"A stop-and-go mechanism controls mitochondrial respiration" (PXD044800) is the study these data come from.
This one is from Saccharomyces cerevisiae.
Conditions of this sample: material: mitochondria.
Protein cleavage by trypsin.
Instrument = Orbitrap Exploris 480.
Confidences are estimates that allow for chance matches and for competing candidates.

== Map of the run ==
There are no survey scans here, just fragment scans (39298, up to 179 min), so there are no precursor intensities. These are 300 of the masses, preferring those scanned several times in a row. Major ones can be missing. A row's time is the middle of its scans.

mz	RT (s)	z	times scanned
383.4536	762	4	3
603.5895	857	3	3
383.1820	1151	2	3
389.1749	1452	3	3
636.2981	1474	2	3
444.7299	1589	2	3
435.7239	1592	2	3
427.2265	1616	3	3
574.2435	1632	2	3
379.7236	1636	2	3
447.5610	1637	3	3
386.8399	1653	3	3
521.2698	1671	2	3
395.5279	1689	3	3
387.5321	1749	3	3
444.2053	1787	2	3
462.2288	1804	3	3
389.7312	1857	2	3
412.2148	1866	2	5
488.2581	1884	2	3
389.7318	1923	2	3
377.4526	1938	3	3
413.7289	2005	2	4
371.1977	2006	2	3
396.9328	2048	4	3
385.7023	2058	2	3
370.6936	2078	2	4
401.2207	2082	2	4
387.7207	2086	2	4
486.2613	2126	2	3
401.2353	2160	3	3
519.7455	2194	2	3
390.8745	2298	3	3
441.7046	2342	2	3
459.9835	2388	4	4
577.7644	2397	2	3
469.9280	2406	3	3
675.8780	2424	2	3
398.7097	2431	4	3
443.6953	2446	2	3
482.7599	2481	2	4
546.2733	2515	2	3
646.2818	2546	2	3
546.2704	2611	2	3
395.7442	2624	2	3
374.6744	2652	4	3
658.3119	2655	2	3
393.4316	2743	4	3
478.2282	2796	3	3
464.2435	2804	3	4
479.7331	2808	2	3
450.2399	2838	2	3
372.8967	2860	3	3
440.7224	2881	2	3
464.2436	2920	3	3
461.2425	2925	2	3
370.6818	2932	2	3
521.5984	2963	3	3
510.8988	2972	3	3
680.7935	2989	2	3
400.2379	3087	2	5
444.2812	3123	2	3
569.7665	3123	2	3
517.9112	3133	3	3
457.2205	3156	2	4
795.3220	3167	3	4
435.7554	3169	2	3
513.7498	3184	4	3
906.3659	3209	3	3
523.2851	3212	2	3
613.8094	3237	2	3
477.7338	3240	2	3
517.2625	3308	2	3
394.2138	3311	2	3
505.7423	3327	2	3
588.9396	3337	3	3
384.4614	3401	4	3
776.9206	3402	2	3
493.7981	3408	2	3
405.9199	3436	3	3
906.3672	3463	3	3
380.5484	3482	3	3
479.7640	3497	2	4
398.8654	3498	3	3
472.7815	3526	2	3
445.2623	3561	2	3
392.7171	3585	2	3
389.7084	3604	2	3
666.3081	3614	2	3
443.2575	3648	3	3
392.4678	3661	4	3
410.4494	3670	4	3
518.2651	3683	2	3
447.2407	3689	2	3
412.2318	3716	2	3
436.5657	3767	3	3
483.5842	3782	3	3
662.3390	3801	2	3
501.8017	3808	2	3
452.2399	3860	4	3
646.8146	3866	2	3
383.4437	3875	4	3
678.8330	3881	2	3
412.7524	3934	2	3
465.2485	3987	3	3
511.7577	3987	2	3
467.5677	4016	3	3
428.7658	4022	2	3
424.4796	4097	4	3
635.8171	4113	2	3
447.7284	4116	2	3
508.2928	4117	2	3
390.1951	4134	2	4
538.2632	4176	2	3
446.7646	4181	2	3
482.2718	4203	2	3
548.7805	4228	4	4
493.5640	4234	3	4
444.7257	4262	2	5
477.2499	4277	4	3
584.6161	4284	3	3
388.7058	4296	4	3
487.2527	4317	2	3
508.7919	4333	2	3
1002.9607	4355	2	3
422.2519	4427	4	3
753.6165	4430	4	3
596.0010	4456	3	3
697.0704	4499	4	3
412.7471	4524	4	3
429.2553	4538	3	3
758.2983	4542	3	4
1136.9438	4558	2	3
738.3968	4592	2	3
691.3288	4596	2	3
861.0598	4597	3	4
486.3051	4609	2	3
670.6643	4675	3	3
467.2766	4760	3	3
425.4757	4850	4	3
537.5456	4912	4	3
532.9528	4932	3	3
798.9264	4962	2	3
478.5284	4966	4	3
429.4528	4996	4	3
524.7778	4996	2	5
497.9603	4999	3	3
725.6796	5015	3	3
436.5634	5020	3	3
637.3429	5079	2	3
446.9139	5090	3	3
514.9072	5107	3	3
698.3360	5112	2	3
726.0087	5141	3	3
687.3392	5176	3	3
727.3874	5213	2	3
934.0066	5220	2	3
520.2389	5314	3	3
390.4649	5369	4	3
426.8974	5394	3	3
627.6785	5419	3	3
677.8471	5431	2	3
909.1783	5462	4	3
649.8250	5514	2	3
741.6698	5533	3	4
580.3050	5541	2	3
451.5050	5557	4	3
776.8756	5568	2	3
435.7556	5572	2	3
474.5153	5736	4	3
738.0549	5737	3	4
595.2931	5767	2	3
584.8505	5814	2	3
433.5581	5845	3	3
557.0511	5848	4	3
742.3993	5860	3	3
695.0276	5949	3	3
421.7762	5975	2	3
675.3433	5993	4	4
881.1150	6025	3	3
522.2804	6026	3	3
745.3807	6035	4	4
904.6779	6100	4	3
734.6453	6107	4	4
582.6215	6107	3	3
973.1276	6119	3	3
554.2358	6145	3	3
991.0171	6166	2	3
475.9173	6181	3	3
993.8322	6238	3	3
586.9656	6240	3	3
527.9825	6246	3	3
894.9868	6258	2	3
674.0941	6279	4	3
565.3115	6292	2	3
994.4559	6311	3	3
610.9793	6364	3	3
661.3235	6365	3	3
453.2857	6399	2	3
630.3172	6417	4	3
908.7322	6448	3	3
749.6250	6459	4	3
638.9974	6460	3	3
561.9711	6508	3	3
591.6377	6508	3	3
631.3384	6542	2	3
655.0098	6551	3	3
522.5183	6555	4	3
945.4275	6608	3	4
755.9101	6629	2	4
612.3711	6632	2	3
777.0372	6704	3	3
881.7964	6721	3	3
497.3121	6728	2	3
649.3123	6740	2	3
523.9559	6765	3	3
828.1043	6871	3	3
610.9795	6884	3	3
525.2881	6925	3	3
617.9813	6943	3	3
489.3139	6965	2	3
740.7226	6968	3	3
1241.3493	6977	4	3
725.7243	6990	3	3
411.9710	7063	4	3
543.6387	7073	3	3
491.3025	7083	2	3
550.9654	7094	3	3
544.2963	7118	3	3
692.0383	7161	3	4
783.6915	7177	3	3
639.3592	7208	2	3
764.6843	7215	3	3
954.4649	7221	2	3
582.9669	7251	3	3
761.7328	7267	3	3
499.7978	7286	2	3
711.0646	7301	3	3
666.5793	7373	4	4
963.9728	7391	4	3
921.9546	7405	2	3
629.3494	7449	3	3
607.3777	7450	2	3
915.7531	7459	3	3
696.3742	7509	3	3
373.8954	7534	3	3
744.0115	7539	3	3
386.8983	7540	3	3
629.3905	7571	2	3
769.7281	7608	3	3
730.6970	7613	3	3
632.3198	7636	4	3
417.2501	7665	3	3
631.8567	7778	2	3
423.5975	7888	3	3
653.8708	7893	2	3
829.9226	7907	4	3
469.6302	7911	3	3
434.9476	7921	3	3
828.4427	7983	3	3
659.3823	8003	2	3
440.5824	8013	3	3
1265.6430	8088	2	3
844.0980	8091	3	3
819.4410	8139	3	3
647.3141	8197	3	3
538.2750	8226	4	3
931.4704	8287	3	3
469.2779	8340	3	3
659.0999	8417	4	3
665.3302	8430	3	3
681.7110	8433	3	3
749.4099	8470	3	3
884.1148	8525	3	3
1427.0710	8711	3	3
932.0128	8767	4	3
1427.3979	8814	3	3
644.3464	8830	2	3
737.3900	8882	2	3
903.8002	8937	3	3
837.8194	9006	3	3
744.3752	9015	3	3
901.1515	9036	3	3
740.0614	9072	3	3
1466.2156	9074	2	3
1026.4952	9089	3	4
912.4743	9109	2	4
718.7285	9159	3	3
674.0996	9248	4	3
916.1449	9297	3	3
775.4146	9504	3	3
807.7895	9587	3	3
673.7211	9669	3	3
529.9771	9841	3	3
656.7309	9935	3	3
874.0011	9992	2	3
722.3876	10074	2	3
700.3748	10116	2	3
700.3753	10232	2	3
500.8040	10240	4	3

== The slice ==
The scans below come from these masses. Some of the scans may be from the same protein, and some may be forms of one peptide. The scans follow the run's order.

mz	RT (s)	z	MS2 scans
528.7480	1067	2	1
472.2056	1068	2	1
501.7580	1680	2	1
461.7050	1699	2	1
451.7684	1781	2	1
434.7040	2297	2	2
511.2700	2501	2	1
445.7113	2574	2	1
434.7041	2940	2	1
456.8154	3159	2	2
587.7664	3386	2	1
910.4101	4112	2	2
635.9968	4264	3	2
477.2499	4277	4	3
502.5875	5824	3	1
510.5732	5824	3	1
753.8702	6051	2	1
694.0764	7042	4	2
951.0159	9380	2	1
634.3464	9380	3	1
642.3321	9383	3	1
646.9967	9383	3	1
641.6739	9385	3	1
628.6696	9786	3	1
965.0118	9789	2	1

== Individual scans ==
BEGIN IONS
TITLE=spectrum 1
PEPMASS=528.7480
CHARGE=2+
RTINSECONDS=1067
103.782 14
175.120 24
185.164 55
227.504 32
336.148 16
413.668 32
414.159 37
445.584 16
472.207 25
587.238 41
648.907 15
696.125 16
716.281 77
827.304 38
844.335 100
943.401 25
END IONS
Interpreted peaks: 175.120 y1, 185.164 a2, 413.668 y6-H2O++, 414.159 y6-NH3++, 472.207 y7++, 587.238 y4, 716.281 y5, 827.304 y6-NH3, 844.335 y6, 943.401 y7
Best hit: IVQEC(+57.02)HDR (prob. 99%)
From: Mitochondrial inner membrane m-AAA protease component YTA12 (YTA12, P40341)

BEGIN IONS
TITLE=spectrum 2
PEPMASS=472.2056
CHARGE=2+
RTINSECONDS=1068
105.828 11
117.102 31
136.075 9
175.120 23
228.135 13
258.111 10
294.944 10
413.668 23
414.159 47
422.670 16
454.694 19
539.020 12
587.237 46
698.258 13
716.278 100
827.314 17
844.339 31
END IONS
Against scan 1, this peptide measures about 113.08 Da lighter. Shared peaks include scan 1's y1, y4, y5 and y6.
Interpreted peaks: 175.120 y1, 228.135 b2, 258.111 internal QE, 413.668 y6-H2O++, 414.159 y6-NH3++, 422.670 y6++, 587.237 y4, 716.278 y5, 827.314 y6-NH3, 844.339 y6
Best hit: VQEC(+57.02)HDR (prob. 98%)
From: Mitochondrial inner membrane m-AAA protease component YTA12 (YTA12, P40341)

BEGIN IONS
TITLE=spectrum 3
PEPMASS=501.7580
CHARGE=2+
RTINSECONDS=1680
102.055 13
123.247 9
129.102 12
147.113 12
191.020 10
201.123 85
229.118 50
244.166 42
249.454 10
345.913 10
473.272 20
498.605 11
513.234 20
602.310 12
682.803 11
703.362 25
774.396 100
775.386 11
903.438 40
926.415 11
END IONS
Interpreted peaks: 102.055 immonium E, 129.102 y1-H2O, 147.113 y1, 201.123 a2, 229.118 b2, 244.166 y2, 473.272 y5, 602.310 y6, 703.362 y7, 774.396 y8, 903.438 y9
Best hit: VEATETGAPK (prob. 99%)
From: ATP synthase subunit gamma, mitochondrial (ATP3, P38077)

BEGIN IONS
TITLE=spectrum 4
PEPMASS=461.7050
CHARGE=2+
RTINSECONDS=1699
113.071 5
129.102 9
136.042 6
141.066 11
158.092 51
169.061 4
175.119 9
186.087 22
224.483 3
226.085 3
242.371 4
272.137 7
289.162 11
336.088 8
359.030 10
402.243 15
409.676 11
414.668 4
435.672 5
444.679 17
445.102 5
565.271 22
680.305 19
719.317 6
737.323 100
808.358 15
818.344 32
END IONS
Interpreted peaks: 158.092 a2, 169.061 b2-NH3, 175.119 y1, 186.087 b2, 226.085 b3-NH3, 272.137 y2-NH3, 289.162 y2, 336.088 internal GDM(+31.99), 402.243 y3, 565.271 y4, 680.305 y5, 719.317 y6-H2O, 737.323 y6, 808.358 y7
Best hit: NAGDM(+31.99)INR (prob. 90%)
From: ATP synthase subunit gamma, mitochondrial (ATP3, P38077)

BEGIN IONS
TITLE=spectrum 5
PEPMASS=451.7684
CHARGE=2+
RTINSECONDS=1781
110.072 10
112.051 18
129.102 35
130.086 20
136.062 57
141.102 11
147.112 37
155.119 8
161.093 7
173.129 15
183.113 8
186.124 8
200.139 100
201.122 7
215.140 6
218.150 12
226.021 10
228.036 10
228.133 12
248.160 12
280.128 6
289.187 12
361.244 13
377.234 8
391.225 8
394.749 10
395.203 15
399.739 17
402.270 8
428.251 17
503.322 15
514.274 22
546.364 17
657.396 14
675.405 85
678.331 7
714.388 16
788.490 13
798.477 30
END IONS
Interpreted peaks: 129.102 y1-H2O, 130.086 y1-NH3, 147.112 y1, 200.139 a2, 215.140 internal IT, 228.133 b2, 248.160 y2, 361.244 y3, 394.749 y6++, 428.251 internal IEK(+57.02), 546.364 y4, 657.396 y5-H2O, 675.405 y5, 788.490 y6
Best hit: NIEK(+57.02)ITK (prob. 75%)
From: ATP synthase subunit gamma, mitochondrial (ATP3, P38077), if the peptide is right

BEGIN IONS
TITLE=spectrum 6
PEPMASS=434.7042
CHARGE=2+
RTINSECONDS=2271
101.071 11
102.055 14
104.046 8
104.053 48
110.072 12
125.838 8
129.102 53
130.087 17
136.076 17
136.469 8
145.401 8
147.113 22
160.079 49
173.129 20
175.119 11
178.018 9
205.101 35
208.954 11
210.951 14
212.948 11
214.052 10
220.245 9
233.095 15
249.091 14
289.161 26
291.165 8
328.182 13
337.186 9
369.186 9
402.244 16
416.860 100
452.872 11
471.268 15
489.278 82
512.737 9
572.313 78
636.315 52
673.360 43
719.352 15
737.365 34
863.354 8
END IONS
Interpreted peaks: 104.053 immonium M, 175.119 y1, 205.101 a2, 233.095 b2, 289.161 y3, 337.186 y7-CH4SO++, 369.186 y7++, 402.244 y4, 471.268 y5-H2O, 489.278 y5, 572.313 y6-CH4SO, 636.315 y6, 673.360 y7-CH4SO, 719.352 y7-H2O, 737.365 y7
Best hit: MTM(+15.99)SLGGR (prob. 99%)
From: Mitochondrial inner membrane m-AAA protease component YTA12 (YTA12, P40341)

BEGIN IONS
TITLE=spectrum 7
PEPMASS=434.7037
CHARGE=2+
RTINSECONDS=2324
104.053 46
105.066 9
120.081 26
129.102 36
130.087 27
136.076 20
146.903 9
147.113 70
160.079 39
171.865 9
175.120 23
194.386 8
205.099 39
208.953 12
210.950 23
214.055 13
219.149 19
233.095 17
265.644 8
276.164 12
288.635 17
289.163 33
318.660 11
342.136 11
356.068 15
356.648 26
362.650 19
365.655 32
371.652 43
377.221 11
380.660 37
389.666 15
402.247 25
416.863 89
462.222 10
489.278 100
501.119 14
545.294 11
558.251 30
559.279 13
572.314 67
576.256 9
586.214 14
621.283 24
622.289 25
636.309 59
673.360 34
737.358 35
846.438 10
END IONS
Same precursor as scan 6. Recurring here: that scan's b2, y1, y3, y4, y5, y6 and y7.
Interpreted peaks: 104.053 immonium M, 175.120 y1, 205.099 a2, 233.095 b2, 289.163 y3, 318.660 y6++, 402.247 y4, 489.278 y5, 572.314 y6-CH4SO, 636.309 y6, 673.360 y7-CH4SO, 737.358 y7
Best hit: MTM(+15.99)SLGGR (prob. 99%)
From: Mitochondrial inner membrane m-AAA protease component YTA12 (YTA12, P40341)

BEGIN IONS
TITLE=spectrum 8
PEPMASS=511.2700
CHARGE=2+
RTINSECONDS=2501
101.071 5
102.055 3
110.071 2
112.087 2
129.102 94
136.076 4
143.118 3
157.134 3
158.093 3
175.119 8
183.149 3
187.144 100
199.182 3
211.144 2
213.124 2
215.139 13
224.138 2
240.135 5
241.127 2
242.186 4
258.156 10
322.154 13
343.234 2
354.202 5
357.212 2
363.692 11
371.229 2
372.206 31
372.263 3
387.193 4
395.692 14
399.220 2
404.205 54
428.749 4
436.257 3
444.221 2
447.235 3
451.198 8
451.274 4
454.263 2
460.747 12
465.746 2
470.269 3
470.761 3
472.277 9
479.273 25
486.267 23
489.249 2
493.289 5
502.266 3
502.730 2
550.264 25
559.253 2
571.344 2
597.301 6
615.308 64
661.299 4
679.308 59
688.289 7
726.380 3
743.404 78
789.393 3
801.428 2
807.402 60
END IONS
Interpreted peaks: 102.055 immonium E, 112.087 immonium R-NH3, 158.093 y1-NH3, 175.119 y1, 187.144 a2, 215.139 b2, 242.186 internal LK, 258.156 y2-CH4SO, 322.154 y2, 343.234 b3, 357.212 internal KEV, 371.229 internal LKE, 372.206 y6-CH4SO++, 395.692 y6-NH3++, 404.205 y6++, 428.749 y7-CH4SO++, 451.198 y3, 454.263 b4-H2O, 460.747 y7++, 472.277 b4, 479.273 prec-CH4SO++, 486.267 y4-CH4SO, 502.266 prec-H2O++, 550.264 y4, 571.344 b5, 615.308 y5-CH4SO, 661.299 y5-H2O, 679.308 y5, 743.404 y6-CH4SO, 789.393 y6-H2O, 807.402 y6
Best hit: TLKEVEM(+15.99)R (prob. 99%)
From: ATP synthase subunit gamma, mitochondrial (ATP3, P38077)

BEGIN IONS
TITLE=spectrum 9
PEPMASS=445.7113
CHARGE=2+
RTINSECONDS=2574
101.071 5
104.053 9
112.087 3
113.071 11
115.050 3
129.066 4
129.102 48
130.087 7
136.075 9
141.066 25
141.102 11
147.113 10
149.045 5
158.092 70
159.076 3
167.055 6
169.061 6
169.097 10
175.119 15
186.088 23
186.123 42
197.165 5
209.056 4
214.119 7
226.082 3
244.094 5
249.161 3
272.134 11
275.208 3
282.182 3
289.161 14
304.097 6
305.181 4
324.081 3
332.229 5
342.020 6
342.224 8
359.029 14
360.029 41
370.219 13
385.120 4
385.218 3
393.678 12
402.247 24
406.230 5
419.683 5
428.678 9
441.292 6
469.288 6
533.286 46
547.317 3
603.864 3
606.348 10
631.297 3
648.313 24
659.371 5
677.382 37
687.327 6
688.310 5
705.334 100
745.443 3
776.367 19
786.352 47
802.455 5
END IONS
Relative to scan 4, the neutral mass is about 31.99 Da lighter. Recurring here: that scan's b2, y1, y2 and y3. Moved by the same mass: scan 4's y4 to 533.286, y5 to 648.313, y6 to 705.334, y7 to 776.367.
Interpreted peaks: 101.071 internal AG-CO, 104.053 immonium M, 112.087 immonium R-NH3, 129.066 internal AG, 158.092 a2, 169.061 b2-NH3, 175.119 y1, 186.088 b2, 226.082 b3-NH3, 244.094 internal AGD, 272.134 y2-NH3, 289.161 y2, 304.097 internal GDM, 385.218 y3-NH3, 402.247 y3, 533.286 y4, 648.313 y5, 687.327 y6-H2O, 688.310 y6-NH3, 705.334 y6, 776.367 y7
Best hit: NAGDMINR (prob. 99%)
From: ATP synthase subunit gamma, mitochondrial (ATP3, P38077)

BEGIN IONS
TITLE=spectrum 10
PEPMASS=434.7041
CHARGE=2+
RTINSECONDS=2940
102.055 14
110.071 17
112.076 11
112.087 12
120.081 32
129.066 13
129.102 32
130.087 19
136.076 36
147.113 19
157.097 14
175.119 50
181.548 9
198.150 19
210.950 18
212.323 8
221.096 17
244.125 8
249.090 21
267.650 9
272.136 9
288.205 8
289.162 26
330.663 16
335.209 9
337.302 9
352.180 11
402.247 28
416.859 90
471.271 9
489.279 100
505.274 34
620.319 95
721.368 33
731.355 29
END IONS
Same precursor as scan 6, but 11 min later. A modification may sit on another residue here, which would move the fragments between the two sites. Shared peaks include scan 6's y1, y3, y4 and y5.
Interpreted peaks: 112.087 immonium R-NH3, 175.119 y1, 221.096 a2, 249.090 b2, 272.136 y3-NH3, 289.162 y3, 352.180 y7-H2O++, 402.247 y4, 471.271 y5-H2O, 489.279 y5, 620.319 y6, 721.368 y7
Best hit: M(+15.99)TMSLGGR (prob. 99%)
From: Mitochondrial inner membrane m-AAA protease component YTA12 (YTA12, P40341)

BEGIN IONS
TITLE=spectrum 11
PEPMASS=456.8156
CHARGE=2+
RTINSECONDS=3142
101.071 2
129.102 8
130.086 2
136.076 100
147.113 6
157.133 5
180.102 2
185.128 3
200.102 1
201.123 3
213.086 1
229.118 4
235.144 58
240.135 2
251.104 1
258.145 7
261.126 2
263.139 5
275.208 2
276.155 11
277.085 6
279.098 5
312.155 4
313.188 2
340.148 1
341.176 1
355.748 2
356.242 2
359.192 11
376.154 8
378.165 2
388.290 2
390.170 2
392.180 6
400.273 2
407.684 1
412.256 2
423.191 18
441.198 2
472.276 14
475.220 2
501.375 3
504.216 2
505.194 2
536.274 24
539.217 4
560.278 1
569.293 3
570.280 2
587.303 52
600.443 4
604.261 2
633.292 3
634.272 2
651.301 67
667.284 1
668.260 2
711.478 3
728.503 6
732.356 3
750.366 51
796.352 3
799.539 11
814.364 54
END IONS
Interpreted peaks: 101.071 immonium Q, 129.102 y1-H2O, 130.086 y1-NH3, 147.113 y1, 157.133 a2, 185.128 b2, 275.208 y2, 313.188 b3, 356.242 y6-NH3++, 388.290 y3, 400.273 y7++, 412.256 b4, 501.375 y4, 600.443 y5, 711.478 y6-NH3, 728.503 y6, 799.539 y7
Best hit: IAQVLLKK (prob. 90%)
From: Mitochondrial inner membrane m-AAA protease component YTA12 (YTA12, P40341)
Likely also present: VYDLM(+15.99)EK (2+, m/z 457.22): 263.139 b2, 276.155 y2, 378.165 b3, 423.191 y3, 536.274 y4, 651.301 y5, 814.364 y6

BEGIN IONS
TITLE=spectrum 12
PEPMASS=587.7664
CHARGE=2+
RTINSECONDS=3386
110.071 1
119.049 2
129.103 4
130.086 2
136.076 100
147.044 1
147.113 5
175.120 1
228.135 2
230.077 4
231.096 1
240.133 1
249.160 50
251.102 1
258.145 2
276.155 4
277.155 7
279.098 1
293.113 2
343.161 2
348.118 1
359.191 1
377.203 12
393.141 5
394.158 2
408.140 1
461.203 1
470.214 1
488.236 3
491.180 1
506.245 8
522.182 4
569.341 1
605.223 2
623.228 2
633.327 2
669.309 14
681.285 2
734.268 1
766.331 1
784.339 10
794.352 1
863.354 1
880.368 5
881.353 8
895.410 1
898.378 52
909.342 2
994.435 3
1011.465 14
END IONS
Interpreted peaks: 129.103 y1-H2O, 130.086 y1-NH3, 136.076 immonium Y, 147.113 y1, 228.135 internal LN, 230.077 internal ND, 231.096 internal ET, 249.160 a2, 251.102 internal DY-CO, 258.145 y2-H2O, 276.155 y2, 277.155 b2, 279.098 internal DY, 293.113 internal YE, 343.161 internal LND, 359.191 y3-H2O, 377.203 y3, 393.141 internal NDY, 394.158 internal YET, 408.140 internal DYE, 488.236 y4-H2O, 506.245 y4, 522.182 internal NDYE, 669.309 y5, 766.331 y6-H2O, 784.339 y6, 880.368 y7-H2O, 898.378 y7, 994.435 y8-NH3, 1011.465 y8
Best hit: YLNDYETEK (prob. 99%)
From: Mitochondrial inner membrane m-AAA protease component YTA12 (YTA12, P40341)

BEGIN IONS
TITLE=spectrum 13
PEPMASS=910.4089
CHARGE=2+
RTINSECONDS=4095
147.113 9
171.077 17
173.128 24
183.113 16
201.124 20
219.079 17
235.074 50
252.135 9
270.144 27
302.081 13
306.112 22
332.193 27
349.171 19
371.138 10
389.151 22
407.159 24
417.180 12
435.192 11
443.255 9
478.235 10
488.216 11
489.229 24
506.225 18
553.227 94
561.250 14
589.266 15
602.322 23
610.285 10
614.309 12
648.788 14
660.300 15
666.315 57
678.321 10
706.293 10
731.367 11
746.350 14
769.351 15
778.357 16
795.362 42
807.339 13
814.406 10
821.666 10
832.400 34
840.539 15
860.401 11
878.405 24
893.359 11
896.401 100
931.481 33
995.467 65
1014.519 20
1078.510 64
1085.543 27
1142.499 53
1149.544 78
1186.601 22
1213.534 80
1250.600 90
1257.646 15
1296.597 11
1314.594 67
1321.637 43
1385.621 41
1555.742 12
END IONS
Interpreted peaks: 147.113 y1, 173.128 a2, 183.113 b2-H2O, 201.124 b2, 270.144 b3-H2O, 306.112 internal SM(+15.99)A, 349.171 y3, 407.159 internal TSM(+15.99)A, 417.180 b4-H2O, 435.192 b4, 478.235 a5, 488.216 b5-H2O, 506.225 b5, 589.266 b6-H2O, 648.788 y12-H2O++, 660.300 b7-H2O, 678.321 b7, 878.405 prec-CH4SO++, 1142.499 y10, 1213.534 y11, 1296.597 y12-H2O, 1314.594 y12, 1385.621 y13
Best hit: VTSM(+15.99)ATAMVTELGM(+31.99)SDK (prob. 25%); else VTSM(+15.99)ATAM(+31.99)VTELGMSDK (prob. 10%)
From: Mitochondrial inner membrane m-AAA protease component YTA12 (YTA12, P40341), if the peptide is right

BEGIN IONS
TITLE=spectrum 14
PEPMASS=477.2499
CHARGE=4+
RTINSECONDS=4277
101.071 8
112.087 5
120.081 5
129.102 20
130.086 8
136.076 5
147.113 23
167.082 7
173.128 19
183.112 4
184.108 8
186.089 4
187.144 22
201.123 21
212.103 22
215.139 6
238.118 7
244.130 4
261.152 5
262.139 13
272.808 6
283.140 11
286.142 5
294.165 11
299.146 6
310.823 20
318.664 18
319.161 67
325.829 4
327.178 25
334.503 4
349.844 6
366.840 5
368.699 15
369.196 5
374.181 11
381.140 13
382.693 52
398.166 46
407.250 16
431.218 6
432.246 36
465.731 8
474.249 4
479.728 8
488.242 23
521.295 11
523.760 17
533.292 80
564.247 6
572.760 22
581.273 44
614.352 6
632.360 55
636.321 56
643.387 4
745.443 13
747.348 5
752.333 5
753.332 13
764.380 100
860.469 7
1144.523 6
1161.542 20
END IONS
Interpreted peaks: 101.071 immonium Q, 112.087 immonium R-NH3, 129.102 y1-H2O, 130.086 y1-NH3, 147.113 y1, 173.128 internal VT-CO, 183.112 internal VT-H2O, 184.108 internal PN-CO, 186.089 internal NA, 187.144 internal TI-CO, 201.123 internal VT, 212.103 internal PN, 215.139 internal TI, 244.130 y2-H2O, 261.152 b4++, 262.139 y2, 283.140 internal PNA, 286.142 internal IGD, 294.165 b2, 318.664 b5++, 319.161 y3, 325.829 b8+++, 374.181 b6-NH3++, 382.693 b6++, 398.166 internal PNAD, 407.250 b3, 431.218 b7++, 432.246 y4, 479.728 b8-NH3++, 488.242 b8++, 521.295 b4, 523.760 b9++, 533.292 y5, 572.760 b10-NH3++, 581.273 b10++, 614.352 y6-H2O, 632.360 y6, 636.321 b5, 745.443 y7, 747.348 b6-NH3, 764.380 b6, 860.469 y8, 1144.523 b10-NH3, 1161.542 b10
Best hit: RHLNDQPNADIVTIGDK (prob. 99%)
From: ATP synthase subunit gamma, mitochondrial (ATP3, P38077)

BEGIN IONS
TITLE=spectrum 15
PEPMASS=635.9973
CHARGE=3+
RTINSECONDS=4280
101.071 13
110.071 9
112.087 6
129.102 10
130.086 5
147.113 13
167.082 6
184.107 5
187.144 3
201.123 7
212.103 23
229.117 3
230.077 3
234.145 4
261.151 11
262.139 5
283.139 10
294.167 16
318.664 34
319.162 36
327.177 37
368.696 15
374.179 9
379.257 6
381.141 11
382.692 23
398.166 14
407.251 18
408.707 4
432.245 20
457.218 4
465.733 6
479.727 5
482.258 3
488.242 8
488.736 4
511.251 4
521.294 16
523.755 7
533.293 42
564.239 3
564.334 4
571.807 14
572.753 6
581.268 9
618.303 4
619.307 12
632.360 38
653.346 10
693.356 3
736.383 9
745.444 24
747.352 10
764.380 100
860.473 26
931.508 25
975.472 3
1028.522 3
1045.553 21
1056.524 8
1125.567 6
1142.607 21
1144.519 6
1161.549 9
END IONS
Same neutral mass as scan 14, at another charge and at about the same time. Recurring here: that scan's y1, y2, y3, y4, y5, y6, y7 and y8.
Interpreted peaks: 101.071 immonium Q, 110.071 immonium H, 112.087 immonium R-NH3, 129.102 y1-H2O, 130.086 y1-NH3, 147.113 y1, 184.107 internal PN-CO, 201.123 internal VT, 212.103 internal PN, 229.117 internal DI, 230.077 internal ND, 261.151 b4++, 262.139 y2, 283.139 internal PNA, 294.167 b2, 318.664 b5++, 319.162 y3, 374.179 b6-NH3++, 379.257 a3, 382.692 b6++, 398.166 internal PNAD, 407.251 b3, 432.245 y4, 479.727 b8-NH3++, 488.242 b8++, 511.251 internal PNADI, 521.294 b4, 523.755 b9++, 533.293 y5, 571.807 y11++, 581.268 b10++, 632.360 y6, 693.356 y13++, 736.383 a6, 745.444 y7, 747.352 b6-NH3, 764.380 b6, 860.473 y8, 931.508 y9, 975.472 b8, 1045.553 y10, 1142.607 y11, 1144.519 b10-NH3, 1161.549 b10
Best hit: RHLNDQPNADIVTIGDK (prob. 99%)
From: ATP synthase subunit gamma, mitochondrial (ATP3, P38077)

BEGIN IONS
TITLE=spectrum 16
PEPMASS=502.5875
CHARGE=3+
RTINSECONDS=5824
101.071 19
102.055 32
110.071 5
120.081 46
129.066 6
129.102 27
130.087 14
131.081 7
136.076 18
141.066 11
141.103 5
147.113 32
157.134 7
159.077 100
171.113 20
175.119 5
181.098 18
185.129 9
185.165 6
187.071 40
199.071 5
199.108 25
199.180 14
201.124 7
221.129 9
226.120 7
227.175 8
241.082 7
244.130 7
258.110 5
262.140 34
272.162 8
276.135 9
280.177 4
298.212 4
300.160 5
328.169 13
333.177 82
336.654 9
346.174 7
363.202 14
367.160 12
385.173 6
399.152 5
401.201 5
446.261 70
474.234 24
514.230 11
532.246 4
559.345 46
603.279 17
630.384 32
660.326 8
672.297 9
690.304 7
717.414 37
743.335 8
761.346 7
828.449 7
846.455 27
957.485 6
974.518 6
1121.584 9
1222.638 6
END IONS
Interpreted peaks: 101.071 immonium Q, 102.055 immonium E, 120.081 immonium F, 129.102 y1-H2O, 130.087 y1-NH3, 147.113 y1, 157.134 internal AL-CO, 159.077 a2, 171.113 internal PT-CO, 181.098 internal PT-H2O, 185.129 internal AL, 187.071 b2, 199.108 internal PT, 199.180 internal LI-CO, 227.175 internal LI, 244.130 y2-H2O, 258.110 internal QE, 262.140 y2, 272.162 internal SAL, 276.135 internal FQ, 280.177 y5++, 298.212 internal ALI, 328.169 internal PTF-H2O, 333.177 y3, 346.174 internal PTF, 367.160 b4-H2O, 385.173 b4, 401.201 internal ESAL, 446.261 y4, 474.234 internal PTFQ, 514.230 b5-H2O, 532.246 b5, 559.345 y5, 603.279 internal PTFQE, 630.384 y6, 717.414 y7, 828.449 y8-H2O, 846.455 y8, 957.485 y9-NH3, 974.518 y9, 1121.584 y10, 1222.638 y11
Best hit: DAPTFQESALIADK (prob. 99%)
From: ATP synthase subunit gamma, mitochondrial (ATP3, P38077)

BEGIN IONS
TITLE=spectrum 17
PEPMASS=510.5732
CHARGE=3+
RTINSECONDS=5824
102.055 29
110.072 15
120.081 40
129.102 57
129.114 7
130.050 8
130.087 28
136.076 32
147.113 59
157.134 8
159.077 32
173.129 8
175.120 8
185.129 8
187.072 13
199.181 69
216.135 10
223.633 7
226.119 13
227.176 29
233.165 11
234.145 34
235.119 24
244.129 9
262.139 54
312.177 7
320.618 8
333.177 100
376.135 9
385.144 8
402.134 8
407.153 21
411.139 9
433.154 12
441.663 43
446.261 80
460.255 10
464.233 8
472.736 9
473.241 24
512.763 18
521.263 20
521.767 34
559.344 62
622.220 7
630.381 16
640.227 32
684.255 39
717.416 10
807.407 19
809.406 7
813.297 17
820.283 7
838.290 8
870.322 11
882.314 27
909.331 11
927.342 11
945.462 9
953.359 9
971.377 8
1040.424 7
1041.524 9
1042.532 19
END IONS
Compared with scan 16, the neutral mass is about 23.96 Da heavier. Shared peaks include that scan's y1, y2, y3, y4, y5, y6 and y7.
Interpreted peaks: 102.055 immonium E, 120.081 immonium F, 129.102 y1-H2O, 130.087 y1-NH3, 147.113 y1, 157.134 internal AL-CO, 159.077 internal SA, 185.129 internal AL, 187.072 internal AD, 199.181 internal LI-CO, 223.633 y4++, 227.176 internal LI, 244.129 y2-H2O, 262.139 y2, 333.177 y3, 446.261 y4, 559.344 y5, 630.381 y6, 684.255 b6, 717.416 y7, 813.297 b7, 882.314 b8-H2O, 953.359 b9-H2O
Best hit: DAPTFQESALIADK and an aluminium ion in place of three protons (+23.958 Da), position not fixed by the fragments (prob. 90%)
From: ATP synthase subunit gamma, mitochondrial (ATP3, P38077)

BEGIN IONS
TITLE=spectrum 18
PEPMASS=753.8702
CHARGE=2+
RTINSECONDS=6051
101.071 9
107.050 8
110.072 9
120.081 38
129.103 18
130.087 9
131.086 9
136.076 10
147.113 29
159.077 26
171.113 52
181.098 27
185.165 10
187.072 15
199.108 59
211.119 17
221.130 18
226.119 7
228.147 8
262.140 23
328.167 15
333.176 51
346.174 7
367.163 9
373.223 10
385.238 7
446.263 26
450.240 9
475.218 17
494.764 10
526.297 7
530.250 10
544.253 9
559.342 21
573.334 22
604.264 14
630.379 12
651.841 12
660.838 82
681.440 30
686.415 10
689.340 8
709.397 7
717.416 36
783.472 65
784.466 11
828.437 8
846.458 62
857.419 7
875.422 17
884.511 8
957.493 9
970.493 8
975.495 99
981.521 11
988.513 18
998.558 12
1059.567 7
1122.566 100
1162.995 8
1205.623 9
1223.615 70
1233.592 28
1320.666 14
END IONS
Relative to scan 16, this peptide measures about 0.99 Da heavier. The peaks in common include that scan's y1, y2, y3, y4, y5, y6, y7 and y8. Shifted by that mass: scan 16's y9 to 975.495, y10 to 1122.566, y11 to 1223.615.
Interpreted peaks: 120.081 immonium F, 129.103 y1-H2O, 130.087 y1-NH3, 147.113 y1, 159.077 a2, 171.113 internal PT-CO, 181.098 internal PT-H2O, 187.072 b2, 199.108 internal PT, 262.140 y2, 328.167 internal PTF-H2O, 333.176 y3, 346.174 internal PTF, 367.163 b4-H2O, 446.263 y4, 475.218 internal PTFQ(+0.98), 559.342 y5, 604.264 internal PTFQ(+0.98)E, 630.379 y6, 651.841 y12-H2O++, 660.838 y12++, 717.416 y7, 828.437 y8-H2O, 846.458 y8, 957.493 y9-H2O, 975.495 y9, 1122.566 y10, 1205.623 y11-H2O, 1223.615 y11, 1320.666 y12
Best hit: DAPTFQ(+0.98)ESALIADK (prob. 99%)
From: ATP synthase subunit gamma, mitochondrial (ATP3, P38077)

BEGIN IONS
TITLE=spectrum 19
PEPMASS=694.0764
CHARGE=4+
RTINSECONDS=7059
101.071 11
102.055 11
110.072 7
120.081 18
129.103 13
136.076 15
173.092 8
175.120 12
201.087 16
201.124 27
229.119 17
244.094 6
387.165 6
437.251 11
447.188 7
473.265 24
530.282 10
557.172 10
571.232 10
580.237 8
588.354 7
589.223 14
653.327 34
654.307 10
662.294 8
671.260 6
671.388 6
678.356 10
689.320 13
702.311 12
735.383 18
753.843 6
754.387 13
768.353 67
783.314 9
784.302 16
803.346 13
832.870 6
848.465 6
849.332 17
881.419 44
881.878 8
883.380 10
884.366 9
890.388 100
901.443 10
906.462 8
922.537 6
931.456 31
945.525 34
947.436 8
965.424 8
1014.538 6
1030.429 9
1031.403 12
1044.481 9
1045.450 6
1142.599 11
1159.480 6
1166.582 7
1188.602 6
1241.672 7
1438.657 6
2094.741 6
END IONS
Interpreted peaks: 102.055 immonium E, 120.081 immonium F, 136.076 immonium Y, 175.120 y1, 201.124 internal DL-CO, 229.119 internal DL, 387.165 b3, 437.251 y3, 447.188 internal PFSD, 589.223 b5, 653.327 y5, 689.320 b12++, 702.311 b6, 753.843 b13++, 768.353 y6, 803.346 b7, 832.870 b15++, 881.878 b16-NH3++, 890.388 b16++, 931.456 b8, 1166.582 y10
Best hit: RDDSDLTKPFSDETGDIIDSEVYR (prob. 99%)
From: Mitochondrial inner membrane m-AAA protease component YTA12 (YTA12, P40341)

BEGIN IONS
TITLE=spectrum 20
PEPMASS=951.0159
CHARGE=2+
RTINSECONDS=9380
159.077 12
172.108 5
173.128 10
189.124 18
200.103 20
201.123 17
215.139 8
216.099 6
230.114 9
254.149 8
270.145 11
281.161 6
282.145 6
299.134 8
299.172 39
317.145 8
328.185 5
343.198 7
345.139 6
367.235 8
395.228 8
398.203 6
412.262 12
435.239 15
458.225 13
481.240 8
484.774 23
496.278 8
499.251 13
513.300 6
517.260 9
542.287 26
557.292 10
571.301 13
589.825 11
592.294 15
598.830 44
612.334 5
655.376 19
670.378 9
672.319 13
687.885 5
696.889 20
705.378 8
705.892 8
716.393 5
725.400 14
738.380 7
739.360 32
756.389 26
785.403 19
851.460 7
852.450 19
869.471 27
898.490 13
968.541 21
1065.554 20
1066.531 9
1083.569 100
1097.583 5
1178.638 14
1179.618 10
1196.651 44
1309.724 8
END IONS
Interpreted peaks: 159.077 internal TG, 172.108 a2, 173.128 internal SL-CO, 189.124 y2, 200.103 b2, 201.123 internal SL, 215.139 internal IT, 216.099 internal TN, 230.114 internal TGA, 281.161 b3-H2O, 282.145 b3-NH3, 299.172 b3, 317.145 internal TGAS, 328.185 internal LVD, 343.198 internal ITGA, 345.139 internal TNE, 395.228 b4-NH3, 458.225 internal ITNE, 496.278 b5-NH3, 513.300 b5, 592.294 y7, 705.378 y8, 738.380 b7-H2O, 739.360 b7-NH3, 756.389 b7, 851.460 b8-H2O, 852.450 b8-NH3, 869.471 b8, 968.541 b9, 1065.554 b10-H2O, 1083.569 b10, 1178.638 b11-H2O, 1179.618 b11-NH3, 1196.651 b11
Best hit: QAVITNELVDIITGASSLG (prob. 99%)
From: ATP synthase subunit gamma, mitochondrial (ATP3, P38077)

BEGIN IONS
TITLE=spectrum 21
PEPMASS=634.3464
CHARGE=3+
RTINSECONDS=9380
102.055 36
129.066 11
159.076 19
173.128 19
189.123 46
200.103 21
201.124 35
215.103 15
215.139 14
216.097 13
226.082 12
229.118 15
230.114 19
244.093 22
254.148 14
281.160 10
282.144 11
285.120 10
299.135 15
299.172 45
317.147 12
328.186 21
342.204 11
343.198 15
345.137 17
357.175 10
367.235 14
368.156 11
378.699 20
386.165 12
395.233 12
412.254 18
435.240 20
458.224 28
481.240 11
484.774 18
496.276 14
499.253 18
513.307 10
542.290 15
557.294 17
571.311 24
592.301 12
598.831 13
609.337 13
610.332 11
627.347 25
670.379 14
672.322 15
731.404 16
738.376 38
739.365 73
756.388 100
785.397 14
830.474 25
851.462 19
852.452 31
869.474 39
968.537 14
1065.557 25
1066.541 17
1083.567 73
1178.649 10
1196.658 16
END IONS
The same neutral mass as scan 20, at another charge and at about the same time. Shared peaks include that scan's b5, b7, b8, b9, b10, b11, y2 and y7.
Interpreted peaks: 102.055 immonium E, 129.066 internal GA, 159.076 internal TG, 173.128 internal SL-CO, 189.123 y2, 200.103 b2, 201.124 internal SL, 215.103 internal VD, 215.139 internal IT, 216.097 internal TN, 229.118 internal DI, 230.114 internal TGA, 281.160 b3-H2O, 282.144 b3-NH3, 299.172 b3, 317.147 internal TGAS, 328.186 internal LVD, 342.204 internal ELV, 343.198 internal ITGA, 395.233 b4-NH3, 412.254 b4, 458.224 internal ITNE, 496.276 b5-NH3, 513.307 b5, 592.301 y7, 609.337 b6-H2O, 627.347 b6, 738.376 b7-H2O, 739.365 b7-NH3, 756.388 b7, 851.462 b8-H2O, 852.452 b8-NH3, 869.474 b8, 968.537 b9, 1065.557 b10-H2O, 1066.541 b10-NH3, 1083.567 b10, 1178.649 b11-H2O, 1196.658 b11
Best hit: QAVITNELVDIITGASSLG (prob. 99%)
From: ATP synthase subunit gamma, mitochondrial (ATP3, P38077)
Likely also present: ENLEVSGENVVEADLKR (3+, m/z 634.33): 244.093 b2, 357.175 b3, 672.322 b6, 731.404 y6, 830.474 y7

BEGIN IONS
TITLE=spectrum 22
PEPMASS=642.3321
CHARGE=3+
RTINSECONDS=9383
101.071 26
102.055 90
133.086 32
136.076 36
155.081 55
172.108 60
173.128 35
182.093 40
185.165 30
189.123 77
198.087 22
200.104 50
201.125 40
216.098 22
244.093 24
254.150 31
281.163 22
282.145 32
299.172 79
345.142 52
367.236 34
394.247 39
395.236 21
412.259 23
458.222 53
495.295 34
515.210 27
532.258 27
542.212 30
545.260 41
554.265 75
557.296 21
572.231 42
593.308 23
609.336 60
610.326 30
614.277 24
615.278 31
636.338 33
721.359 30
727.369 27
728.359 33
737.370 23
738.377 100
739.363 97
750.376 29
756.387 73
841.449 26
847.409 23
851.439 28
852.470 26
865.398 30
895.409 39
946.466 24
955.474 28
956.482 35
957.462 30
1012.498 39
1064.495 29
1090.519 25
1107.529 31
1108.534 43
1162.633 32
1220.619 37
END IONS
Interpreted peaks: 101.071 a1, 102.055 immonium E, 172.108 a2, 173.128 internal SL-CO, 182.093 b2-H2O, 189.123 y2, 198.087 internal TN-H2O, 200.104 b2, 201.125 internal SL, 216.098 internal TN, 244.093 internal NE, 281.163 b3-H2O, 282.145 b3-NH3, 299.172 b3, 345.142 internal TNE, 394.247 b4-H2O, 395.236 b4-NH3, 412.259 b4, 458.222 internal ITNE, 495.295 b5-H2O, 609.336 b6-H2O, 610.326 b6-NH3, 636.338 prec-H2O+++, 738.377 b7-H2O, 739.363 b7-NH3, 756.387 b7, 957.462 y10, 1090.519 b10-NH3, 1107.529 b10, 1108.534 b10 M+1, 1220.619 b11
Best hit: QAVITNELVDIITGASSLG plus an aluminium ion in place of three protons (+23.958 Da), site not determined (prob. 40%)
From: ATP synthase subunit gamma, mitochondrial (ATP3, P38077), if the peptide is right

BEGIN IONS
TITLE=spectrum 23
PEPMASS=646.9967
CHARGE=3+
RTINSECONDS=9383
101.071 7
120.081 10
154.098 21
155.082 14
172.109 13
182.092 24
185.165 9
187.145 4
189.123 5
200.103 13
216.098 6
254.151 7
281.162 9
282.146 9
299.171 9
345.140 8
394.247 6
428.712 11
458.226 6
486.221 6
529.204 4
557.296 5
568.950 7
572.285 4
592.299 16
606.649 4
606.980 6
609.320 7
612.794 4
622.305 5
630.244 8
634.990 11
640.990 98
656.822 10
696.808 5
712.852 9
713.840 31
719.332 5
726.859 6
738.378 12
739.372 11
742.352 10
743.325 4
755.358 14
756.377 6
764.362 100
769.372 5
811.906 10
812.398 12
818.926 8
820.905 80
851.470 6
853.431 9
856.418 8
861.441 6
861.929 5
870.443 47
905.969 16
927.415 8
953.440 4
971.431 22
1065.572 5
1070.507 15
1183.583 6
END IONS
Interpreted peaks: none
Best hit: no peptide assigned

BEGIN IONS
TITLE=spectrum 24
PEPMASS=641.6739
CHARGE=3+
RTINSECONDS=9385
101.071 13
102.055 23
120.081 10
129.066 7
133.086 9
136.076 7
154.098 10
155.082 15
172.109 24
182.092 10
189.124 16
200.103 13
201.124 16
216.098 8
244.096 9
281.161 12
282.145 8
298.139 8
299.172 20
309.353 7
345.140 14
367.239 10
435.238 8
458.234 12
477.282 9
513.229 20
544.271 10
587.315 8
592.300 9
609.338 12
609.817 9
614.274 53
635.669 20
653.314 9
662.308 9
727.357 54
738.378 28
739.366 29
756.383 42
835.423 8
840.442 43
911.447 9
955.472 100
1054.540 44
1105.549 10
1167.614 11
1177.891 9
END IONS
Interpreted peaks: none
Best hit: unknown

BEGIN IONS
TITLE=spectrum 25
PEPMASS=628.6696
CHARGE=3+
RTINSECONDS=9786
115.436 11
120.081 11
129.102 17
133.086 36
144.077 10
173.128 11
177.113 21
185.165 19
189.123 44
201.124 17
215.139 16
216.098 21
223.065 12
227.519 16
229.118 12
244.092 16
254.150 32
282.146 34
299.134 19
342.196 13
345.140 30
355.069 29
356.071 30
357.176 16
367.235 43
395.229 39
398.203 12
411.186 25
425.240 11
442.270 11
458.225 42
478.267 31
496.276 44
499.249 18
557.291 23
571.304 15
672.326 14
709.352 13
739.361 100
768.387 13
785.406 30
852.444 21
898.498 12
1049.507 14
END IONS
Against scan 20, this peptide measures about 17.03 Da lighter. The peaks in common include scan 20's y2. Shifted by that mass: that scan's b3 to 282.146, b5 to 496.276, b7 to 739.361, b8 to 852.444.
Interpreted peaks: 189.123 y2, 216.098 internal GAS, 254.150 a3, 282.146 b3, 345.140 internal TNE, 357.176 internal NEL, 367.235 a4, 395.229 b4, 458.225 internal ITNE, 478.267 b5-H2O, 496.276 b5, 739.361 b7, 852.444 b8, 1049.507 b10-NH3
Best hit: (-17.03)-QAVITNELVDIITGASSLG (prob. 90%)
From: ATP synthase subunit gamma, mitochondrial (ATP3, P38077)

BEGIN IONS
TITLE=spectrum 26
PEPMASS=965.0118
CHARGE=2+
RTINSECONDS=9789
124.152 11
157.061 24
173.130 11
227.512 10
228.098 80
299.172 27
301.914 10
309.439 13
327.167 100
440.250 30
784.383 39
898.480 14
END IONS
Interpreted peaks: 157.061 b1, 228.098 b2, 299.172 a3, 327.167 b3, 440.250 b4, 784.383 b7
Best hit: (+27.99)-QAVITNELVDIITGASSLG (prob. 40%)
From: ATP synthase subunit gamma, mitochondrial (ATP3, P38077), if the peptide is right

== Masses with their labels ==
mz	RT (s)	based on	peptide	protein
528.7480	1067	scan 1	IVQEC(+57.02)HDR	YTA12
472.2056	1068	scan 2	VQEC(+57.02)HDR	YTA12
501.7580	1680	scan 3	VEATETGAPK	ATP3
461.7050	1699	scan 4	NAGDM(+31.99)INR	ATP3
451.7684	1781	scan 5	NIEK(+57.02)ITK (uncertain)	ATP3, if the peptide is right
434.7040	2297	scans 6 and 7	MTM(+15.99)SLGGR	YTA12
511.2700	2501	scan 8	TLKEVEM(+15.99)R	ATP3
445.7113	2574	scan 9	NAGDMINR	ATP3
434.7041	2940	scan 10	M(+15.99)TMSLGGR	YTA12
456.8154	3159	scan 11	IAQVLLKK	YTA12
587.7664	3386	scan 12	YLNDYETEK	YTA12
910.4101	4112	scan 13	VTSM(+15.99)ATAMVTELGM(+31.99)SDK (only a guess)	YTA12, if the peptide is right
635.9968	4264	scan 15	RHLNDQPNADIVTIGDK	ATP3
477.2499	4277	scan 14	RHLNDQPNADIVTIGDK	ATP3
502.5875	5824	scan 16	DAPTFQESALIADK	ATP3
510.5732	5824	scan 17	DAPTFQESALIADK, carrying an aluminium ion in place of three protons (+23.958 Da) at an undetermined site	ATP3
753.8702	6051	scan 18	DAPTFQ(+0.98)ESALIADK	ATP3
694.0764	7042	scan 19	RDDSDLTKPFSDETGDIIDSEVYR	YTA12
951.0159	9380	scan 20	QAVITNELVDIITGASSLG	ATP3
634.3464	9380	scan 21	QAVITNELVDIITGASSLG	ATP3
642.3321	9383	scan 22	QAVITNELVDIITGASSLG and an aluminium ion in place of three protons (+23.958 Da), position not fixed by the fragments (only a guess)	ATP3, if the peptide is right
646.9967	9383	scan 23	not assigned	-
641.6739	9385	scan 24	not assigned	-
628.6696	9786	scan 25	(-17.03)-QAVITNELVDIITGASSLG	ATP3
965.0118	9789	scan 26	(+27.99)-QAVITNELVDIITGASSLG (only a guess)	ATP3, if the peptide is right

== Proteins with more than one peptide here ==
- Scans 1, 2, 6, 7, 10, 11, 12 and 19: 6 peptides of Mitochondrial inner membrane m-AAA protease component YTA12 (YTA12, P40341). These scans cover residues 665-672, 718-749, 764-771 and 798-806 of its 825 residues. Scan 13 may belong here too.
- Scans 3, 4, 8, 9, 14, 15, 16, 17, 18, 20, 21 and 25: 6 peptides of ATP synthase subunit gamma, mitochondrial (ATP3, P38077). These scans cover residues 35-42, 95-104, 130-146, 169-182, 276-283 and 293-311 of its 311 residues. Scans 5, 22 and 26 may belong here too.